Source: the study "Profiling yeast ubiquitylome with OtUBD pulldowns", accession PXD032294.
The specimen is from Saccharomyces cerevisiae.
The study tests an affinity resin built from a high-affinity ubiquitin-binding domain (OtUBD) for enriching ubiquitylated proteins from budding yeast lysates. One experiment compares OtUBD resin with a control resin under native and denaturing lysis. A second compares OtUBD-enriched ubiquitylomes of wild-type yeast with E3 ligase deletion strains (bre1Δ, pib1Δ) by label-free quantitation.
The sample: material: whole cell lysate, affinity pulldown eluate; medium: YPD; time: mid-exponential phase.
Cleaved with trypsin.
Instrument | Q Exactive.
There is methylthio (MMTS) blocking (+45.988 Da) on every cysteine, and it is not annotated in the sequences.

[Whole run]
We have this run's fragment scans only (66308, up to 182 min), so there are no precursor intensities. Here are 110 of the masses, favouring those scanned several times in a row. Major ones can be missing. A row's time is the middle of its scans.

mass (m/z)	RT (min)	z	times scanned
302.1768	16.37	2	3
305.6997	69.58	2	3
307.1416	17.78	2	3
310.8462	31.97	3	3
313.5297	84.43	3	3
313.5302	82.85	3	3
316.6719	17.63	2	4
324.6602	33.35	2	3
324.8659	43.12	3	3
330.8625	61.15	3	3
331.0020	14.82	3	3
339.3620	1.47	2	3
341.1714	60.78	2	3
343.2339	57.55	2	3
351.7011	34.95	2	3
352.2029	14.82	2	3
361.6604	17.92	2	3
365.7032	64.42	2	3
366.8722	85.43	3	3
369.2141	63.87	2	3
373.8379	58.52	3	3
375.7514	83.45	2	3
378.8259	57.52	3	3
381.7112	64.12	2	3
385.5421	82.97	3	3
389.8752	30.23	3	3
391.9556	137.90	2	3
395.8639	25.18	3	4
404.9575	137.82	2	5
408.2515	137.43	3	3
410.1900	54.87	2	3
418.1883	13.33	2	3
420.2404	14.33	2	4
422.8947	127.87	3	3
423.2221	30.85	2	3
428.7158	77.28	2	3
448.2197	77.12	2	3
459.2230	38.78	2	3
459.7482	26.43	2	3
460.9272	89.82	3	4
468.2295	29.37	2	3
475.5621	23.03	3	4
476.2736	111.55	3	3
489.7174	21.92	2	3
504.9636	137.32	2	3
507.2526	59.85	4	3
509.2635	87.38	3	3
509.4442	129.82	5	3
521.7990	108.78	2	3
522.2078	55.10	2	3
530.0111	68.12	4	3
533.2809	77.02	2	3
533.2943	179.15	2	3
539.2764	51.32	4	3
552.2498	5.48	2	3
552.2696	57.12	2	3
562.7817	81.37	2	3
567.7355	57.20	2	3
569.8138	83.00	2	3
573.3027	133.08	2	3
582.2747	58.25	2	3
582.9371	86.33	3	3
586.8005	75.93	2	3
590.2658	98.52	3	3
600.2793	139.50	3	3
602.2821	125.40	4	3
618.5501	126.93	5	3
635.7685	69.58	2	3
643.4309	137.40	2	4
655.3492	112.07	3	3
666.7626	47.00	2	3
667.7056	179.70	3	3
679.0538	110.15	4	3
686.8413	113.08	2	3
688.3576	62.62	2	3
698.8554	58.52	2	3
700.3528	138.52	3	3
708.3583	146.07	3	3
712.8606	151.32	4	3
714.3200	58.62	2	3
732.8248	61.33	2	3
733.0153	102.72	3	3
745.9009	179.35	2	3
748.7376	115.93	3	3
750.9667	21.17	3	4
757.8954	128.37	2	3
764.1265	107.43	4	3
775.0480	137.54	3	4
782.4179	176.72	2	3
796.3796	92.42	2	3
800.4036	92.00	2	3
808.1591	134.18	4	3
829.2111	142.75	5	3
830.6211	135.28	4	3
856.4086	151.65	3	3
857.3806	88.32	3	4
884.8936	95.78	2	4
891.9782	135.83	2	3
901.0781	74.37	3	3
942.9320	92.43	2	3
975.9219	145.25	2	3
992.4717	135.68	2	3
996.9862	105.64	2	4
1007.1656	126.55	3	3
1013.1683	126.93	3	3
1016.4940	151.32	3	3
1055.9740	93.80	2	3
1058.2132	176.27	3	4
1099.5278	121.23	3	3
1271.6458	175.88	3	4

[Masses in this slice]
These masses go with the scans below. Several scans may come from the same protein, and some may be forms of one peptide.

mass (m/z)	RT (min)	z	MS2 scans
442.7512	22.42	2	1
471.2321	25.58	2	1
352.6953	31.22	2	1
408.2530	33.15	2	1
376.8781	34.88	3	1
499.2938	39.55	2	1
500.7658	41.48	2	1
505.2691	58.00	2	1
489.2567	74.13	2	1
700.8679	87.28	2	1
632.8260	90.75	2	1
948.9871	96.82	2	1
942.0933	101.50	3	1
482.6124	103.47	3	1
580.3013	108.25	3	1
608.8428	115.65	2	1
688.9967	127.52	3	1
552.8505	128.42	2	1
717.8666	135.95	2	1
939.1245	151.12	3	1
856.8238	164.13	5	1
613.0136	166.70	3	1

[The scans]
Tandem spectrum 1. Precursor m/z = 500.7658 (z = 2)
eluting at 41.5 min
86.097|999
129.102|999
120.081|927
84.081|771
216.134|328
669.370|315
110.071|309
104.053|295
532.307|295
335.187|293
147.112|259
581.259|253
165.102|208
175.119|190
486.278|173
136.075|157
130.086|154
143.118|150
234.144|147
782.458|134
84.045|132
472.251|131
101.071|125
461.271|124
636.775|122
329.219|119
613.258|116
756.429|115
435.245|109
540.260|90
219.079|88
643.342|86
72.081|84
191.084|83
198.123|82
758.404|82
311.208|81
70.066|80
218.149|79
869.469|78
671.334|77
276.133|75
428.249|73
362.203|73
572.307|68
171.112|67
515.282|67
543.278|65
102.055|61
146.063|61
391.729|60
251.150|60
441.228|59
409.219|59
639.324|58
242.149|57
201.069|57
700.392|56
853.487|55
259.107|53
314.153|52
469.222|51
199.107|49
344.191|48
Peak assignments:
ion	m/z
y1	147.112
y2	234.144
y3	362.203
y4	461.271
y5	532.307
y6	669.370
y6^2	335.187
y7	782.458
y7^2	391.729
y8^2	435.245
b2	219.079
b4	469.222
b5	540.260
b6	639.324
y1-H2O	129.102
y1-NH3	130.086
y2-H2O	216.134
y3-H2O	344.191
y5-NH3	515.282
b2-H2O	201.069
b3-H2O	314.153
a2	191.084
a4	441.228
int AV-CO	143.118
int AV	171.112
int LH	251.150
int SLHA	409.219
imm V	72.081
imm Q-NH3	84.045
imm K-NH3	84.081
imm L/I	86.097
imm Q	101.071
imm M	104.053
imm H	110.071
Sequence: MSLHAVQSK - 99%
Protein: Phenylalanine--tRNA ligase beta subunit (FRS1, P15624)

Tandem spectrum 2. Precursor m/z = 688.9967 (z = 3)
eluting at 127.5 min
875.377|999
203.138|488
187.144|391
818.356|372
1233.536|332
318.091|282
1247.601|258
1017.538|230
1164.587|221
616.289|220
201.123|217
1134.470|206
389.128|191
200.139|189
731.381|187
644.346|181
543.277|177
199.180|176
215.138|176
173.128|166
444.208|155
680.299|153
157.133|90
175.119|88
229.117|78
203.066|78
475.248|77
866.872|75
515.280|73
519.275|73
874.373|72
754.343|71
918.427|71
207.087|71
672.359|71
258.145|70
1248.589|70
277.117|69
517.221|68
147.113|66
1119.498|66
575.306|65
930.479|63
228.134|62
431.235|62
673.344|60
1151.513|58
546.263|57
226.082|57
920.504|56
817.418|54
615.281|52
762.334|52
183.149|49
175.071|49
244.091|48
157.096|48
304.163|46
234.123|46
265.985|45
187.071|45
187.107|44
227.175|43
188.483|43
Peak assignments:
ion	m/z
y2	203.138
b2	203.066
b3	318.091
b4	389.128
b5	517.221
b6	616.289
b8	874.373
b12^2	680.299
b14^2	818.356
b15^2	875.377
a2	175.071
Sequence: SDDAKVEEAREEFENIAL - 99%
Protein: Cell wall assembly regulator SMI1 (SMI1, P32566)

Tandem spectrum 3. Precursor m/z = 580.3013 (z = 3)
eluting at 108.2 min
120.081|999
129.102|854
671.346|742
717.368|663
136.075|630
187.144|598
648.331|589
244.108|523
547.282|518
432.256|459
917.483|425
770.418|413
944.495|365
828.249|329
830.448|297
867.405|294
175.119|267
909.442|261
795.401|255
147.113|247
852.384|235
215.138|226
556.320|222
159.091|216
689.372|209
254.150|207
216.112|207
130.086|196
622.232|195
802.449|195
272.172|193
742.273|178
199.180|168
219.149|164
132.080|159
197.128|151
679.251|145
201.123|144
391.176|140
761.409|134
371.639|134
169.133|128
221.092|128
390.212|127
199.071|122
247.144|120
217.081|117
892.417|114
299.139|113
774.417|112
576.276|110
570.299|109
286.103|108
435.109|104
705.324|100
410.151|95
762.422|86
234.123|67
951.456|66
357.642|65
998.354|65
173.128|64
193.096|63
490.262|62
Peak assignments:
ion	m/z
y1	175.119
y4	432.256
y5	547.282
y6	648.331
y7	795.401
y8	909.442
b6	570.299
b7	717.368
b8	830.448
b9	944.495
y8-NH3	892.417
a7	689.372
imm F	120.081
Sequence: AASRPSFINFTDASVR - 99%
Protein: Protein SKG3 (SKG3, Q06315)

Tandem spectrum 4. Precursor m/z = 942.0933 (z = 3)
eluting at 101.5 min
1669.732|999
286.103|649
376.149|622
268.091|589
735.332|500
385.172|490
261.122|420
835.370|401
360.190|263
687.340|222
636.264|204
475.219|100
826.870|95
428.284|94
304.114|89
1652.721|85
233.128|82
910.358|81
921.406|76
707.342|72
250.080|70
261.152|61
Peak assignments: no ion series assigned
Sequence: unidentified

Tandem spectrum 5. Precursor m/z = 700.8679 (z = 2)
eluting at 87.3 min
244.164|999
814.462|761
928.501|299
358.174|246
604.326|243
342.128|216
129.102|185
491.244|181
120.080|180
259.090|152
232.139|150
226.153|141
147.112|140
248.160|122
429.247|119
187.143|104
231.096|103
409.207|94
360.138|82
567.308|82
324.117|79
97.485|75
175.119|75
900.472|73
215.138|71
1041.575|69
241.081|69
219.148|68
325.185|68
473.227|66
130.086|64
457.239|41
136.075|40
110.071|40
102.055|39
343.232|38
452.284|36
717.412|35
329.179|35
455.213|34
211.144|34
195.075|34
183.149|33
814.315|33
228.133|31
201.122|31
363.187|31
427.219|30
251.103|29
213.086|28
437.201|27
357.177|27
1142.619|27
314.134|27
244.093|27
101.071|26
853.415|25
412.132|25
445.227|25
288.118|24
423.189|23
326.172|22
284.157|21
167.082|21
Peak assignments:
ion	m/z
y1	147.112
y2	248.160
y3	363.187
y4	491.244
y5	604.326
y6	717.412
y7	814.462
y8	928.501
y9	1041.575
y10	1142.619
b2	259.090
b3	360.138
b4	473.227
y1-H2O	129.102
y1-NH3	130.086
b2-H2O	241.081
b3-H2O	342.128
b4-H2O	455.213
a1	102.055
a2	231.096
a4	445.227
int PI-CO	183.149
int TL-CO	187.143
int PI	211.144
int TL	215.138
int LN	228.133
int QD	244.093
int LNP	325.185
int TLN	329.179
int IQD	357.177
int PIIQ	452.284
int PIIQD	567.308
imm Q	101.071
Sequence: EETLNPIIQDTK - 99%
Protein: Inorganic pyrophosphatase (IPP1, P00817)

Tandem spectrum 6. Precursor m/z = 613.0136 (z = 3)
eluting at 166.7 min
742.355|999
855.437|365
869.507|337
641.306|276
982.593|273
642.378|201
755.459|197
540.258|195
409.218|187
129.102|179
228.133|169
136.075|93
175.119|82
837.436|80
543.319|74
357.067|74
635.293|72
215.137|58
Peak assignments:
ion	m/z
y1	175.119
y3	409.218
y4	540.258
y5	641.306
y6	742.355
y7	855.437
b5	543.319
b6	642.378
b7	755.459
b8	869.507
b9	982.593
y7-H2O	837.436
int LT	215.137
int LN	228.133
Sequence: TKAEIVLNILTTMFSR - 98%
Protein: Phenylalanine--tRNA ligase beta subunit (FRS1, P15624)

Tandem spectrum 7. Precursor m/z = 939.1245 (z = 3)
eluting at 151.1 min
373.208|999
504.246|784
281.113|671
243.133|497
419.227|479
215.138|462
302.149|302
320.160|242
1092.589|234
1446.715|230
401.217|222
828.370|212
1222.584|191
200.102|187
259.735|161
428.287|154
Peak assignments:
ion	m/z
y3	373.208
y4	504.246
y9	1092.589
y12	1446.715
b2	243.133
b11-NH3	1222.584
a2	215.138
Sequence: LEGFVSFDKSEEPQETNLFIMPEK picked at isotope +1 - 60%
Protein: Protein SKG3 (SKG3, Q06315), if the peptide is right

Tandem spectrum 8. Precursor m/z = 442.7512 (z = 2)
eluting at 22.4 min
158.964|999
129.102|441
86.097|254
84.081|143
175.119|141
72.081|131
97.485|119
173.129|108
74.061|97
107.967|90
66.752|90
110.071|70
Peak assignments:
ion	m/z
y1	175.119
imm K-NH3	84.081
imm L/I	86.097
Sequence: KNLQEPR - 40%
Protein: Chromosomal passenger complex protein BIR1 (BIR1, P47134), if the peptide is right

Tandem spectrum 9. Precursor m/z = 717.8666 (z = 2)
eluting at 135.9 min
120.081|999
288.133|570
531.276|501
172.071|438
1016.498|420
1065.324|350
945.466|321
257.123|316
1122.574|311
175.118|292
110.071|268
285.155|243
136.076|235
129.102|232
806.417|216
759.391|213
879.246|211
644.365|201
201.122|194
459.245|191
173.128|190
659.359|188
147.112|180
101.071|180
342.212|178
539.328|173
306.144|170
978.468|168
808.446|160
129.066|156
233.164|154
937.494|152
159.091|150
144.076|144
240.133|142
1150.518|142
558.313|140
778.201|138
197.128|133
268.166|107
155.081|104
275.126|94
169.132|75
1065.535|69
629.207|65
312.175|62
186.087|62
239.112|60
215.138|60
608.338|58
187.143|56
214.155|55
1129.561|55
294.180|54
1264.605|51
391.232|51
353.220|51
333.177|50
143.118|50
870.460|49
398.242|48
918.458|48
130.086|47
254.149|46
Peak assignments:
ion	m/z
y1	147.112
y3	333.177
y5	531.276
y6	644.365
y7	759.391
y8	945.466
y9	1016.498
b3	306.144
y1-H2O	129.102
y1-NH3	130.086
b3-H2O	288.133
imm F	120.081
imm W	159.091
Sequence: GTFIAWDLPTGEK - 99%
Protein: 4-aminobutyrate aminotransferase (UGA1, P17649)

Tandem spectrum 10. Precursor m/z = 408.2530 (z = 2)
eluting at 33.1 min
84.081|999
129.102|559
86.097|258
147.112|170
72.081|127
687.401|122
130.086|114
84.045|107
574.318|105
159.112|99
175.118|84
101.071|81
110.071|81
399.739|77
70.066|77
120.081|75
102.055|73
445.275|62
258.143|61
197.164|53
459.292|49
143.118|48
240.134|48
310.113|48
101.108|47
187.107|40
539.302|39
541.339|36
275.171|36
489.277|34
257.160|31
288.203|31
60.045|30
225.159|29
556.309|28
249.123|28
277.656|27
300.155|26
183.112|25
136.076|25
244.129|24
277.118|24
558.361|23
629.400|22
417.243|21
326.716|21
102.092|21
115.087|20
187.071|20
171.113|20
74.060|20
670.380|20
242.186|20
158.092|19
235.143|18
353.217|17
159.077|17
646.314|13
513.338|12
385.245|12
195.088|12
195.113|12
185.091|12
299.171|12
Peak assignments:
ion	m/z
y1	147.112
y2	275.171
y4	445.275
y5	574.318
y6	687.401
b2	242.186
b5	541.339
y1-H2O	129.102
y1-NH3	130.086
y2-H2O	257.160
y2-NH3	258.143
y5-H2O	556.309
y6-NH3	670.380
b2-NH3	225.159
b3-H2O	353.217
a1	101.108
a5	513.338
p-NH3^2	399.739
int GLQ	299.171
int LEG	300.155
imm E-H2O	84.045
imm K-NH3	84.081
imm L/I	86.097
imm Q	101.071
imm E	102.055
Sequence: KLEGLQK - 99%
Protein: 4-aminobutyrate aminotransferase (UGA1, P17649)

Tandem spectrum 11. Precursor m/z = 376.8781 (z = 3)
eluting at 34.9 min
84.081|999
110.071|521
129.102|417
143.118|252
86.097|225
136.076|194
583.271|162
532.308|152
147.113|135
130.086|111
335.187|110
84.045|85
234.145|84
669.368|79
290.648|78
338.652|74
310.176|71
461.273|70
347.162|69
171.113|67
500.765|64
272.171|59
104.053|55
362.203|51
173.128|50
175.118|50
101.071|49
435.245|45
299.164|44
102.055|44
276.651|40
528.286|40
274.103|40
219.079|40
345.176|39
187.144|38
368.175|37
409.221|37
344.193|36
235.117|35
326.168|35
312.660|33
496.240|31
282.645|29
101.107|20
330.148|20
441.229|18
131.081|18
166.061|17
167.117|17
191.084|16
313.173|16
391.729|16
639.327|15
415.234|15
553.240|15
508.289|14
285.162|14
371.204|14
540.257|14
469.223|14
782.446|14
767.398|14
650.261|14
Against scan 1, the neutral mass is about 128.10 Da heavier. Shared peaks include that scan's y3, y4, y5, y6, y6^2, y7, y7^2 and y8^2.
Peak assignments:
ion	m/z
y1	147.113
y2	234.145
y3	362.203
y4	461.273
y5	532.308
y6	669.368
y6^2	335.187
y7	782.446
y7^2	391.729
y8^2	435.245
y9^2	500.765
b5^2	299.164
y1-H2O	129.102
y1-NH3	130.086
y3-H2O	344.193
y3-NH3	345.176
b3-NH3	330.148
b5-NH3^2	290.648
b6-NH3^2	326.168
a1	101.107
p-NH3^3	371.204
int SLHA	409.221
int MSLH	469.223
imm Q-NH3	84.045
imm K-NH3	84.081
imm L/I	86.097
imm Q	101.071
imm M	104.053
imm H	110.071
Sequence: KMSLHAVQSK - 99%
Protein: Phenylalanine--tRNA ligase beta subunit (FRS1, P15624)

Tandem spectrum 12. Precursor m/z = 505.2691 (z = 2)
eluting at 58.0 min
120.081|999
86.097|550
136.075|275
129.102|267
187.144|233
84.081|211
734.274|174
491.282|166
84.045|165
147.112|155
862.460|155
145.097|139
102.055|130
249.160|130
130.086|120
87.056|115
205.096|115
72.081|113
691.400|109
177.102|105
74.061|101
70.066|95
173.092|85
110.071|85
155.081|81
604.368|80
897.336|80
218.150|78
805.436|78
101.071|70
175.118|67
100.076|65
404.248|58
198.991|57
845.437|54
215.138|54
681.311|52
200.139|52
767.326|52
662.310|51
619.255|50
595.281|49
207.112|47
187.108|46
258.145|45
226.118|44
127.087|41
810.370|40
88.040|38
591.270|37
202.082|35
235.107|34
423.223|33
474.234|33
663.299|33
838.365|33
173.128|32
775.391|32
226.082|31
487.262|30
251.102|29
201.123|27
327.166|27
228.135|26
Peak assignments:
ion	m/z
y1	147.112
y2	218.150
y4	404.248
y5	491.282
y6	604.368
y7	691.400
y8	805.436
y9	862.460
b2	205.096
y1-H2O	129.102
y1-NH3	130.086
y2-H2O	200.139
y2-NH3	201.123
y9-NH3	845.437
y9-NH3^2	423.223
a2	177.102
int SV	187.108
int NS	202.082
int SVA	258.145
imm V	72.081
imm K-NH3	84.081
imm L/I	86.097
imm N	87.056
imm F	120.081
Sequence: FGNSISSVAK - 99%
Protein: Mitochondrial glycine transporter YMC1 (YMC1, P32331)

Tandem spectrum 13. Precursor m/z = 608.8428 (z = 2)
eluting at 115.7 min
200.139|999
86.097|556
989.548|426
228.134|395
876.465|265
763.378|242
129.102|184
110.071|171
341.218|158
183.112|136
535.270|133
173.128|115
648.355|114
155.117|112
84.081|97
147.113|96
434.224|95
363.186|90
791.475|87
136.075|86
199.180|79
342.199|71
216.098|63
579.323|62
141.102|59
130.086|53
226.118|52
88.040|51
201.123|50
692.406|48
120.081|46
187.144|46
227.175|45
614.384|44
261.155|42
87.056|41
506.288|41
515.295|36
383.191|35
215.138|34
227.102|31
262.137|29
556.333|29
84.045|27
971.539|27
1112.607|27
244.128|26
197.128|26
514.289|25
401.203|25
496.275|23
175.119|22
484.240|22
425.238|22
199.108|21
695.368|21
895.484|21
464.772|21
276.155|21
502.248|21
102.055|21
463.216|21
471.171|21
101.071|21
Peak assignments:
ion	m/z
y1	147.113
y2	262.137
y3	363.186
y4	434.224
y5	535.270
y6	648.355
y7	763.378
y8	876.465
y9	989.548
b2	228.134
b3	341.218
y1-H2O	129.102
y1-NH3	130.086
y2-H2O	244.128
y9-H2O	971.539
a1	87.056
a2	200.139
int IT-CO	187.144
int IT-H2O	197.128
int IL-CO	199.180
int IT	215.138
int IL	227.175
int LID	342.199
int DITA	401.203
imm K-NH3	84.081
imm L/I	86.097
imm D	88.040
Sequence: NILIDITATDK - 99%
Protein: Phenylalanine--tRNA ligase beta subunit (FRS1, P15624)

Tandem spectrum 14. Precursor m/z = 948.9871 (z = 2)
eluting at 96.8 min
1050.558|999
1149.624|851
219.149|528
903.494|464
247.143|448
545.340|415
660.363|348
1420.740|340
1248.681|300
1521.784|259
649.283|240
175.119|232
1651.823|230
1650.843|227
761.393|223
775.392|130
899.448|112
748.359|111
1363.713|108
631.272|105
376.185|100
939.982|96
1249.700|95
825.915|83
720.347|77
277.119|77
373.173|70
Peak assignments:
ion	m/z
y1	175.119
y4	545.340
y5	660.363
y6	775.392
y7	903.494
y8	1050.558
y9	1149.624
y10	1248.681
y11	1363.713
y12	1420.740
y13	1521.784
y13^2	761.393
y14	1650.843
y14^2	825.915
y15^2	899.448
b2	247.143
b3	376.185
b6	649.283
b7	748.359
b6-H2O	631.272
a2	219.149
p-H2O^2	939.982
int FE	277.119
int TGDV	373.173
Sequence: VFETGDVVFKDDKLER - 99%
Protein: Phenylalanine--tRNA ligase beta subunit (FRS1, P15624)

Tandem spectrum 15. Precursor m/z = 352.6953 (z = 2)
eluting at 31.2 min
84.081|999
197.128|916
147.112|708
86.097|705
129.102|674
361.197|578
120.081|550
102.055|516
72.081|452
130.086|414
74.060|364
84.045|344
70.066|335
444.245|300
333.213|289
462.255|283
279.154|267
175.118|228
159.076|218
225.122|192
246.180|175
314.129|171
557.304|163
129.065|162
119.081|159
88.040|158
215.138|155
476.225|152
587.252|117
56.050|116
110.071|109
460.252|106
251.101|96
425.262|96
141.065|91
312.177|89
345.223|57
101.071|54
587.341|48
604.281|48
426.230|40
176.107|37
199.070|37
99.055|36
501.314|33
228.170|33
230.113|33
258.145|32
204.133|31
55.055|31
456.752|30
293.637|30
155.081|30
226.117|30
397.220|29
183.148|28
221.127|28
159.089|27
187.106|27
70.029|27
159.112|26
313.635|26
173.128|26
Peak assignments: no ion series assigned
Sequence: unidentified

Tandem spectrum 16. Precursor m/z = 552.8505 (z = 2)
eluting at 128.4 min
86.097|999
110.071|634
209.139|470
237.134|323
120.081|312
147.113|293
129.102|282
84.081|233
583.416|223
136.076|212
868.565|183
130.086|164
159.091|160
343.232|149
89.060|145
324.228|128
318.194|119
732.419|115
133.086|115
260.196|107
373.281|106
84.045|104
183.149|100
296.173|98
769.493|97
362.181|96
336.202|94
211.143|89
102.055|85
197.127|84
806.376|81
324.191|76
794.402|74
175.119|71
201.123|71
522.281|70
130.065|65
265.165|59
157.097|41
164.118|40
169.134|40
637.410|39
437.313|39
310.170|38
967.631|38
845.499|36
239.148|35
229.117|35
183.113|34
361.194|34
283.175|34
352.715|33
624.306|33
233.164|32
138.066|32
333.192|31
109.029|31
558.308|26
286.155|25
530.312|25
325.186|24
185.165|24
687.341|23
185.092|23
Peak assignments:
ion	m/z
y1	147.113
y2	260.196
y3	373.281
y5	583.416
y6	769.493
y7	868.565
y8	967.631
b2	237.134
b3	336.202
b4	522.281
b5^2	310.170
b6	732.419
b7	845.499
y1-H2O	129.102
y1-NH3	130.086
b3-H2O	318.194
a2	209.139
int PI-CO	183.149
int PI	211.143
int VW	286.155
int PIL	324.228
int PILL	437.313
imm K-NH3	84.081
imm L/I	86.097
imm H	110.071
imm W	159.091
Sequence: HVVWPILLK - 99%
Protein: Oxidant-induced cell-cycle arrest protein 5 (OCA5, P38738)

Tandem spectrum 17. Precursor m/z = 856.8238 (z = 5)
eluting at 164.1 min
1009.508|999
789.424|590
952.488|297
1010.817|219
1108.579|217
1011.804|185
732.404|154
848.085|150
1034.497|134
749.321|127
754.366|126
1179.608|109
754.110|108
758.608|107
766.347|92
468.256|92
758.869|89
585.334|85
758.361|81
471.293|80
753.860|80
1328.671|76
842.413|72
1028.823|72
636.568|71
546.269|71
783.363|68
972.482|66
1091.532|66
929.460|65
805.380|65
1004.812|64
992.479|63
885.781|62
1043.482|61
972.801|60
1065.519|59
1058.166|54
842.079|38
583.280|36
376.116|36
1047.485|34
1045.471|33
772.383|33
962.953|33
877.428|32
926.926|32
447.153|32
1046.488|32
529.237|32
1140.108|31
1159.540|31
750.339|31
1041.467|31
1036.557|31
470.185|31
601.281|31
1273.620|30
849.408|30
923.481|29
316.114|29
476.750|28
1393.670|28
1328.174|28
Peak assignments:
ion	m/z
y4	471.293
y5	585.334
y6	732.404
y7	789.424
y8	952.488
y8^2	476.750
y9	1009.508
y10	1108.579
y11	1179.608
b5	601.281
b9	1065.519
b22^3	848.085
b23^2	1328.174
b23^3	885.781
b24^3	929.460
b25^3	972.482
b26^3	1010.817
b27^3	1034.497
b28^3	1058.166
y9-NH3	992.479
b4-H2O	470.185
int EDA	316.114
int MED	376.116
int MEDA	447.153
b23^2 iso1	1328.671
Sequence: EDKDILHVDIPVTRPDILHACDIMEDAAVGYGFNNLPK - 90%
Protein: Phenylalanine--tRNA ligase beta subunit (FRS1, P15624)

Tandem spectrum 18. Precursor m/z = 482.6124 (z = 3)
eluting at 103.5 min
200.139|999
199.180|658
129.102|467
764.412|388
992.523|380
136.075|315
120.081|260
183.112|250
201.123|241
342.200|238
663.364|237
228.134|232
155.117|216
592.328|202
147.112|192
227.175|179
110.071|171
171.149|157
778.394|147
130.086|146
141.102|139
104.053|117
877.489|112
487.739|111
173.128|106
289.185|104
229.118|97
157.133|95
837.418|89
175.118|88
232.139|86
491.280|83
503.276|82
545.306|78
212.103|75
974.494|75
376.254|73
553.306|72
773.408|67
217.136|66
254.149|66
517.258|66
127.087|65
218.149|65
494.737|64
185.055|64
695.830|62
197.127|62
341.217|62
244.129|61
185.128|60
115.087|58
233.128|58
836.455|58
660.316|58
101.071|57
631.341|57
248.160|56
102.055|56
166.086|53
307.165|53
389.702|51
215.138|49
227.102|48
Against scan 13, the neutral mass is about 229.14 Da heavier. Shared peaks include scan 13's b2, b3 and y1. Shifted by that mass: that scan's y2 to 491.280 (y4 here), y3 to 592.328 (y5 here), y4 to 663.364 (y6 here), y5 to 764.412 (y7 here), y6 to 877.489 (y8 here).
Peak assignments:
ion	m/z
y1	147.112
y2	248.160
y3	376.254
y4	491.280
y5	592.328
y6	663.364
y7	764.412
y8	877.489
y9	992.523
y10^2	553.306
b2	228.134
b3	341.217
y1-H2O	129.102
y1-NH3	130.086
a2	200.139
int LID	342.200
Sequence: NILIDITATDKTK - 99%
Protein: Phenylalanine--tRNA ligase beta subunit (FRS1, P15624)

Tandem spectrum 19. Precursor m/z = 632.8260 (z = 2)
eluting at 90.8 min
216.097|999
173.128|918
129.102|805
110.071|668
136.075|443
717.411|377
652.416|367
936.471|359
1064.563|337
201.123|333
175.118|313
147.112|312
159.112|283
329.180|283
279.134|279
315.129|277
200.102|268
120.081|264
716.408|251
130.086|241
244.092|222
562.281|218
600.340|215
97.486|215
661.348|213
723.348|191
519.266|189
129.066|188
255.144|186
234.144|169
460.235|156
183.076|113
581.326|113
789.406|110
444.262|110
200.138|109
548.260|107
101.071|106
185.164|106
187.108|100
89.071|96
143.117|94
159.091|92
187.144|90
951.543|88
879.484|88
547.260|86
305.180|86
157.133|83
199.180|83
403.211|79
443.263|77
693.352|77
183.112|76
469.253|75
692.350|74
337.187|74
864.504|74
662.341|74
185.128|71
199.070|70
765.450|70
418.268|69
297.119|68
Peak assignments:
ion	m/z
y1	147.112
y5	562.281
y6	661.348
y7	789.406
y8	936.471
b2	216.097
b3	329.180
y1-H2O	129.102
y1-NH3	130.086
y2-H2O	200.138
y2-NH3	201.123
b2-NH3	199.070
int NEA-H2O	297.119
int NEA	315.129
imm Q	101.071
imm F	120.081
Sequence: TNIFQVTNEAK - 90%
Protein: Uncharacterized protein YOR342C (YOR342C, Q12182)

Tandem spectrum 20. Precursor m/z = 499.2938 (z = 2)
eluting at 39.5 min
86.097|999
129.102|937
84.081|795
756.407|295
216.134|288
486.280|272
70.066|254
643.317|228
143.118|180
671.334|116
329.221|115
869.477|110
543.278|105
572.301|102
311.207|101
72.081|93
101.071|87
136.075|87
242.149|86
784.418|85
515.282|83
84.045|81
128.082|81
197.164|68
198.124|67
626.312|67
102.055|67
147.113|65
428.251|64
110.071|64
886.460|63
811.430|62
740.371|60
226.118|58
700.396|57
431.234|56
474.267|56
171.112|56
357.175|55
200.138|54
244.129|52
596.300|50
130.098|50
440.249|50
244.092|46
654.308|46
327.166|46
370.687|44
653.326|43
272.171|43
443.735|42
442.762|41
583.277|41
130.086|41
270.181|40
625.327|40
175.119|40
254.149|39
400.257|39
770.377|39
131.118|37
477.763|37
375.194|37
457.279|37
Peak assignments:
ion	m/z
y1	175.119
y2	272.171
y6	643.317
y7	756.407
y8	869.477
imm P	70.066
imm E-H2O	84.045
imm K-NH3	84.081
imm L/I	86.097
imm E	102.055
Sequence: KLLANEGPR - 99%
Protein: Mitochondrial glycine transporter YMC1 (YMC1, P32331)

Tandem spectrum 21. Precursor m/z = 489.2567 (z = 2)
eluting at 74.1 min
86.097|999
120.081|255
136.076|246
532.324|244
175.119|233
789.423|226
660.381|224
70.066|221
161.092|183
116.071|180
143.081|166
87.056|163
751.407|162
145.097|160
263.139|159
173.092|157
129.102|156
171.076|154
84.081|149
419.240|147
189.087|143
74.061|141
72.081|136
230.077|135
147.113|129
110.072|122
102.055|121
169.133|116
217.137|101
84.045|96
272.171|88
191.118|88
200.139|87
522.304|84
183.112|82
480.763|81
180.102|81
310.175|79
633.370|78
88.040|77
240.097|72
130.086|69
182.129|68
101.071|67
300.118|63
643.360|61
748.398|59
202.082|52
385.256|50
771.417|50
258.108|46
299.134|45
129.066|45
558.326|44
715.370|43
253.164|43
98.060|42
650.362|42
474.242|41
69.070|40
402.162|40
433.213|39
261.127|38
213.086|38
Peak assignments:
ion	m/z
y2	263.139
y3	419.240
y4	532.324
y5	660.381
y6	789.423
b2	189.087
b6	715.370
y5-NH3	643.360
y6-H2O	771.417
b2-H2O	171.076
b3-H2O	300.118
a2	161.092
int EQ-H2O	240.097
int EQ	258.108
imm P	70.066
imm T	74.061
imm E-H2O	84.045
imm L/I	86.097
imm Q	101.071
imm E	102.055
imm F	120.081
Sequence: STEQIRPF - 99%
Protein: Phenylalanine--tRNA ligase beta subunit (FRS1, P15624)

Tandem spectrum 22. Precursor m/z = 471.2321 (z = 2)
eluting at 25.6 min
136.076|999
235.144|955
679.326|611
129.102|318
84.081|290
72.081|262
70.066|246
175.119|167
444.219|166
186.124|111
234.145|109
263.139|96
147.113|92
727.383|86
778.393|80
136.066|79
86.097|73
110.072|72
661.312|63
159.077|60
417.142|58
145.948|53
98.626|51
Peak assignments:
ion	m/z
y1	147.113
y2	234.145
y7	679.326
y8	778.393
b2	263.139
y1-H2O	129.102
y7-H2O	661.312
a2	235.144
int GT	159.077
imm V	72.081
imm K-NH3	84.081
imm Y	136.076
Sequence: YVGTSAESK - 99%
Protein: Protein SKG3 (SKG3, Q06315)

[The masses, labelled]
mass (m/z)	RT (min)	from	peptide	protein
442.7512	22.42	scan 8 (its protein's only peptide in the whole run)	KNLQEPR (only a guess)	BIR1, if the peptide is right (rests on one peptide)
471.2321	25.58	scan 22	YVGTSAESK	SKG3
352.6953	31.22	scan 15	no label	-
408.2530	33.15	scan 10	KLEGLQK	UGA1
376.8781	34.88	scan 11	KMSLHAVQSK	FRS1
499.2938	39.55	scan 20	KLLANEGPR	YMC1
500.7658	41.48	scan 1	MSLHAVQSK	FRS1
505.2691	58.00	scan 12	FGNSISSVAK	YMC1
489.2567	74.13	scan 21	STEQIRPF	FRS1
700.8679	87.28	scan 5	EETLNPIIQDTK	IPP1
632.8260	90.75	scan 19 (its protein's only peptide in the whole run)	TNIFQVTNEAK	YOR342C (rests on one peptide)
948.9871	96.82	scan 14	VFETGDVVFKDDKLER	FRS1
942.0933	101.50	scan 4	no label	-
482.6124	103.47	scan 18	NILIDITATDKTK	FRS1
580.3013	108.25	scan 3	AASRPSFINFTDASVR	SKG3
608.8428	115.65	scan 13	NILIDITATDK	FRS1
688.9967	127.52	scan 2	SDDAKVEEAREEFENIAL	SMI1
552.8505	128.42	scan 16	HVVWPILLK	OCA5
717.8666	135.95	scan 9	GTFIAWDLPTGEK	UGA1
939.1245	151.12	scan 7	LEGFVSFDKSEEPQETNLFIMPEK picked at isotope +1 (uncertain)	SKG3, if the peptide is right
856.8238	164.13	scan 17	EDKDILHVDIPVTRPDILHACDIMEDAAVGYGFNNLPK	FRS1
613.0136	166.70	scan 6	TKAEIVLNILTTMFSR	FRS1

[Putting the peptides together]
- Scans 1, 6, 11, 13, 14, 17, 18 and 21: 8 peptides of Phenylalanine--tRNA ligase beta subunit (FRS1, P15624). These scans cover residues 99-106, 239-265, 323-370 and 467-482 of its 595 residues.
- Scans 3 and 22: 2 peptides of Protein SKG3 (SKG3, Q06315). These scans cover residues 149-164 and 656-664 of its 1026 residues. Scan 7 may belong here too.
- Scans 9 and 10: 2 peptides of 4-aminobutyrate aminotransferase (UGA1, P17649). These scans cover residues 388-394 and 409-421 of its 471 residues.
- Scans 12 and 20: 2 peptides of Mitochondrial glycine transporter YMC1 (YMC1, P32331). These scans cover residues 68-76 and 257-266 of its 307 residues.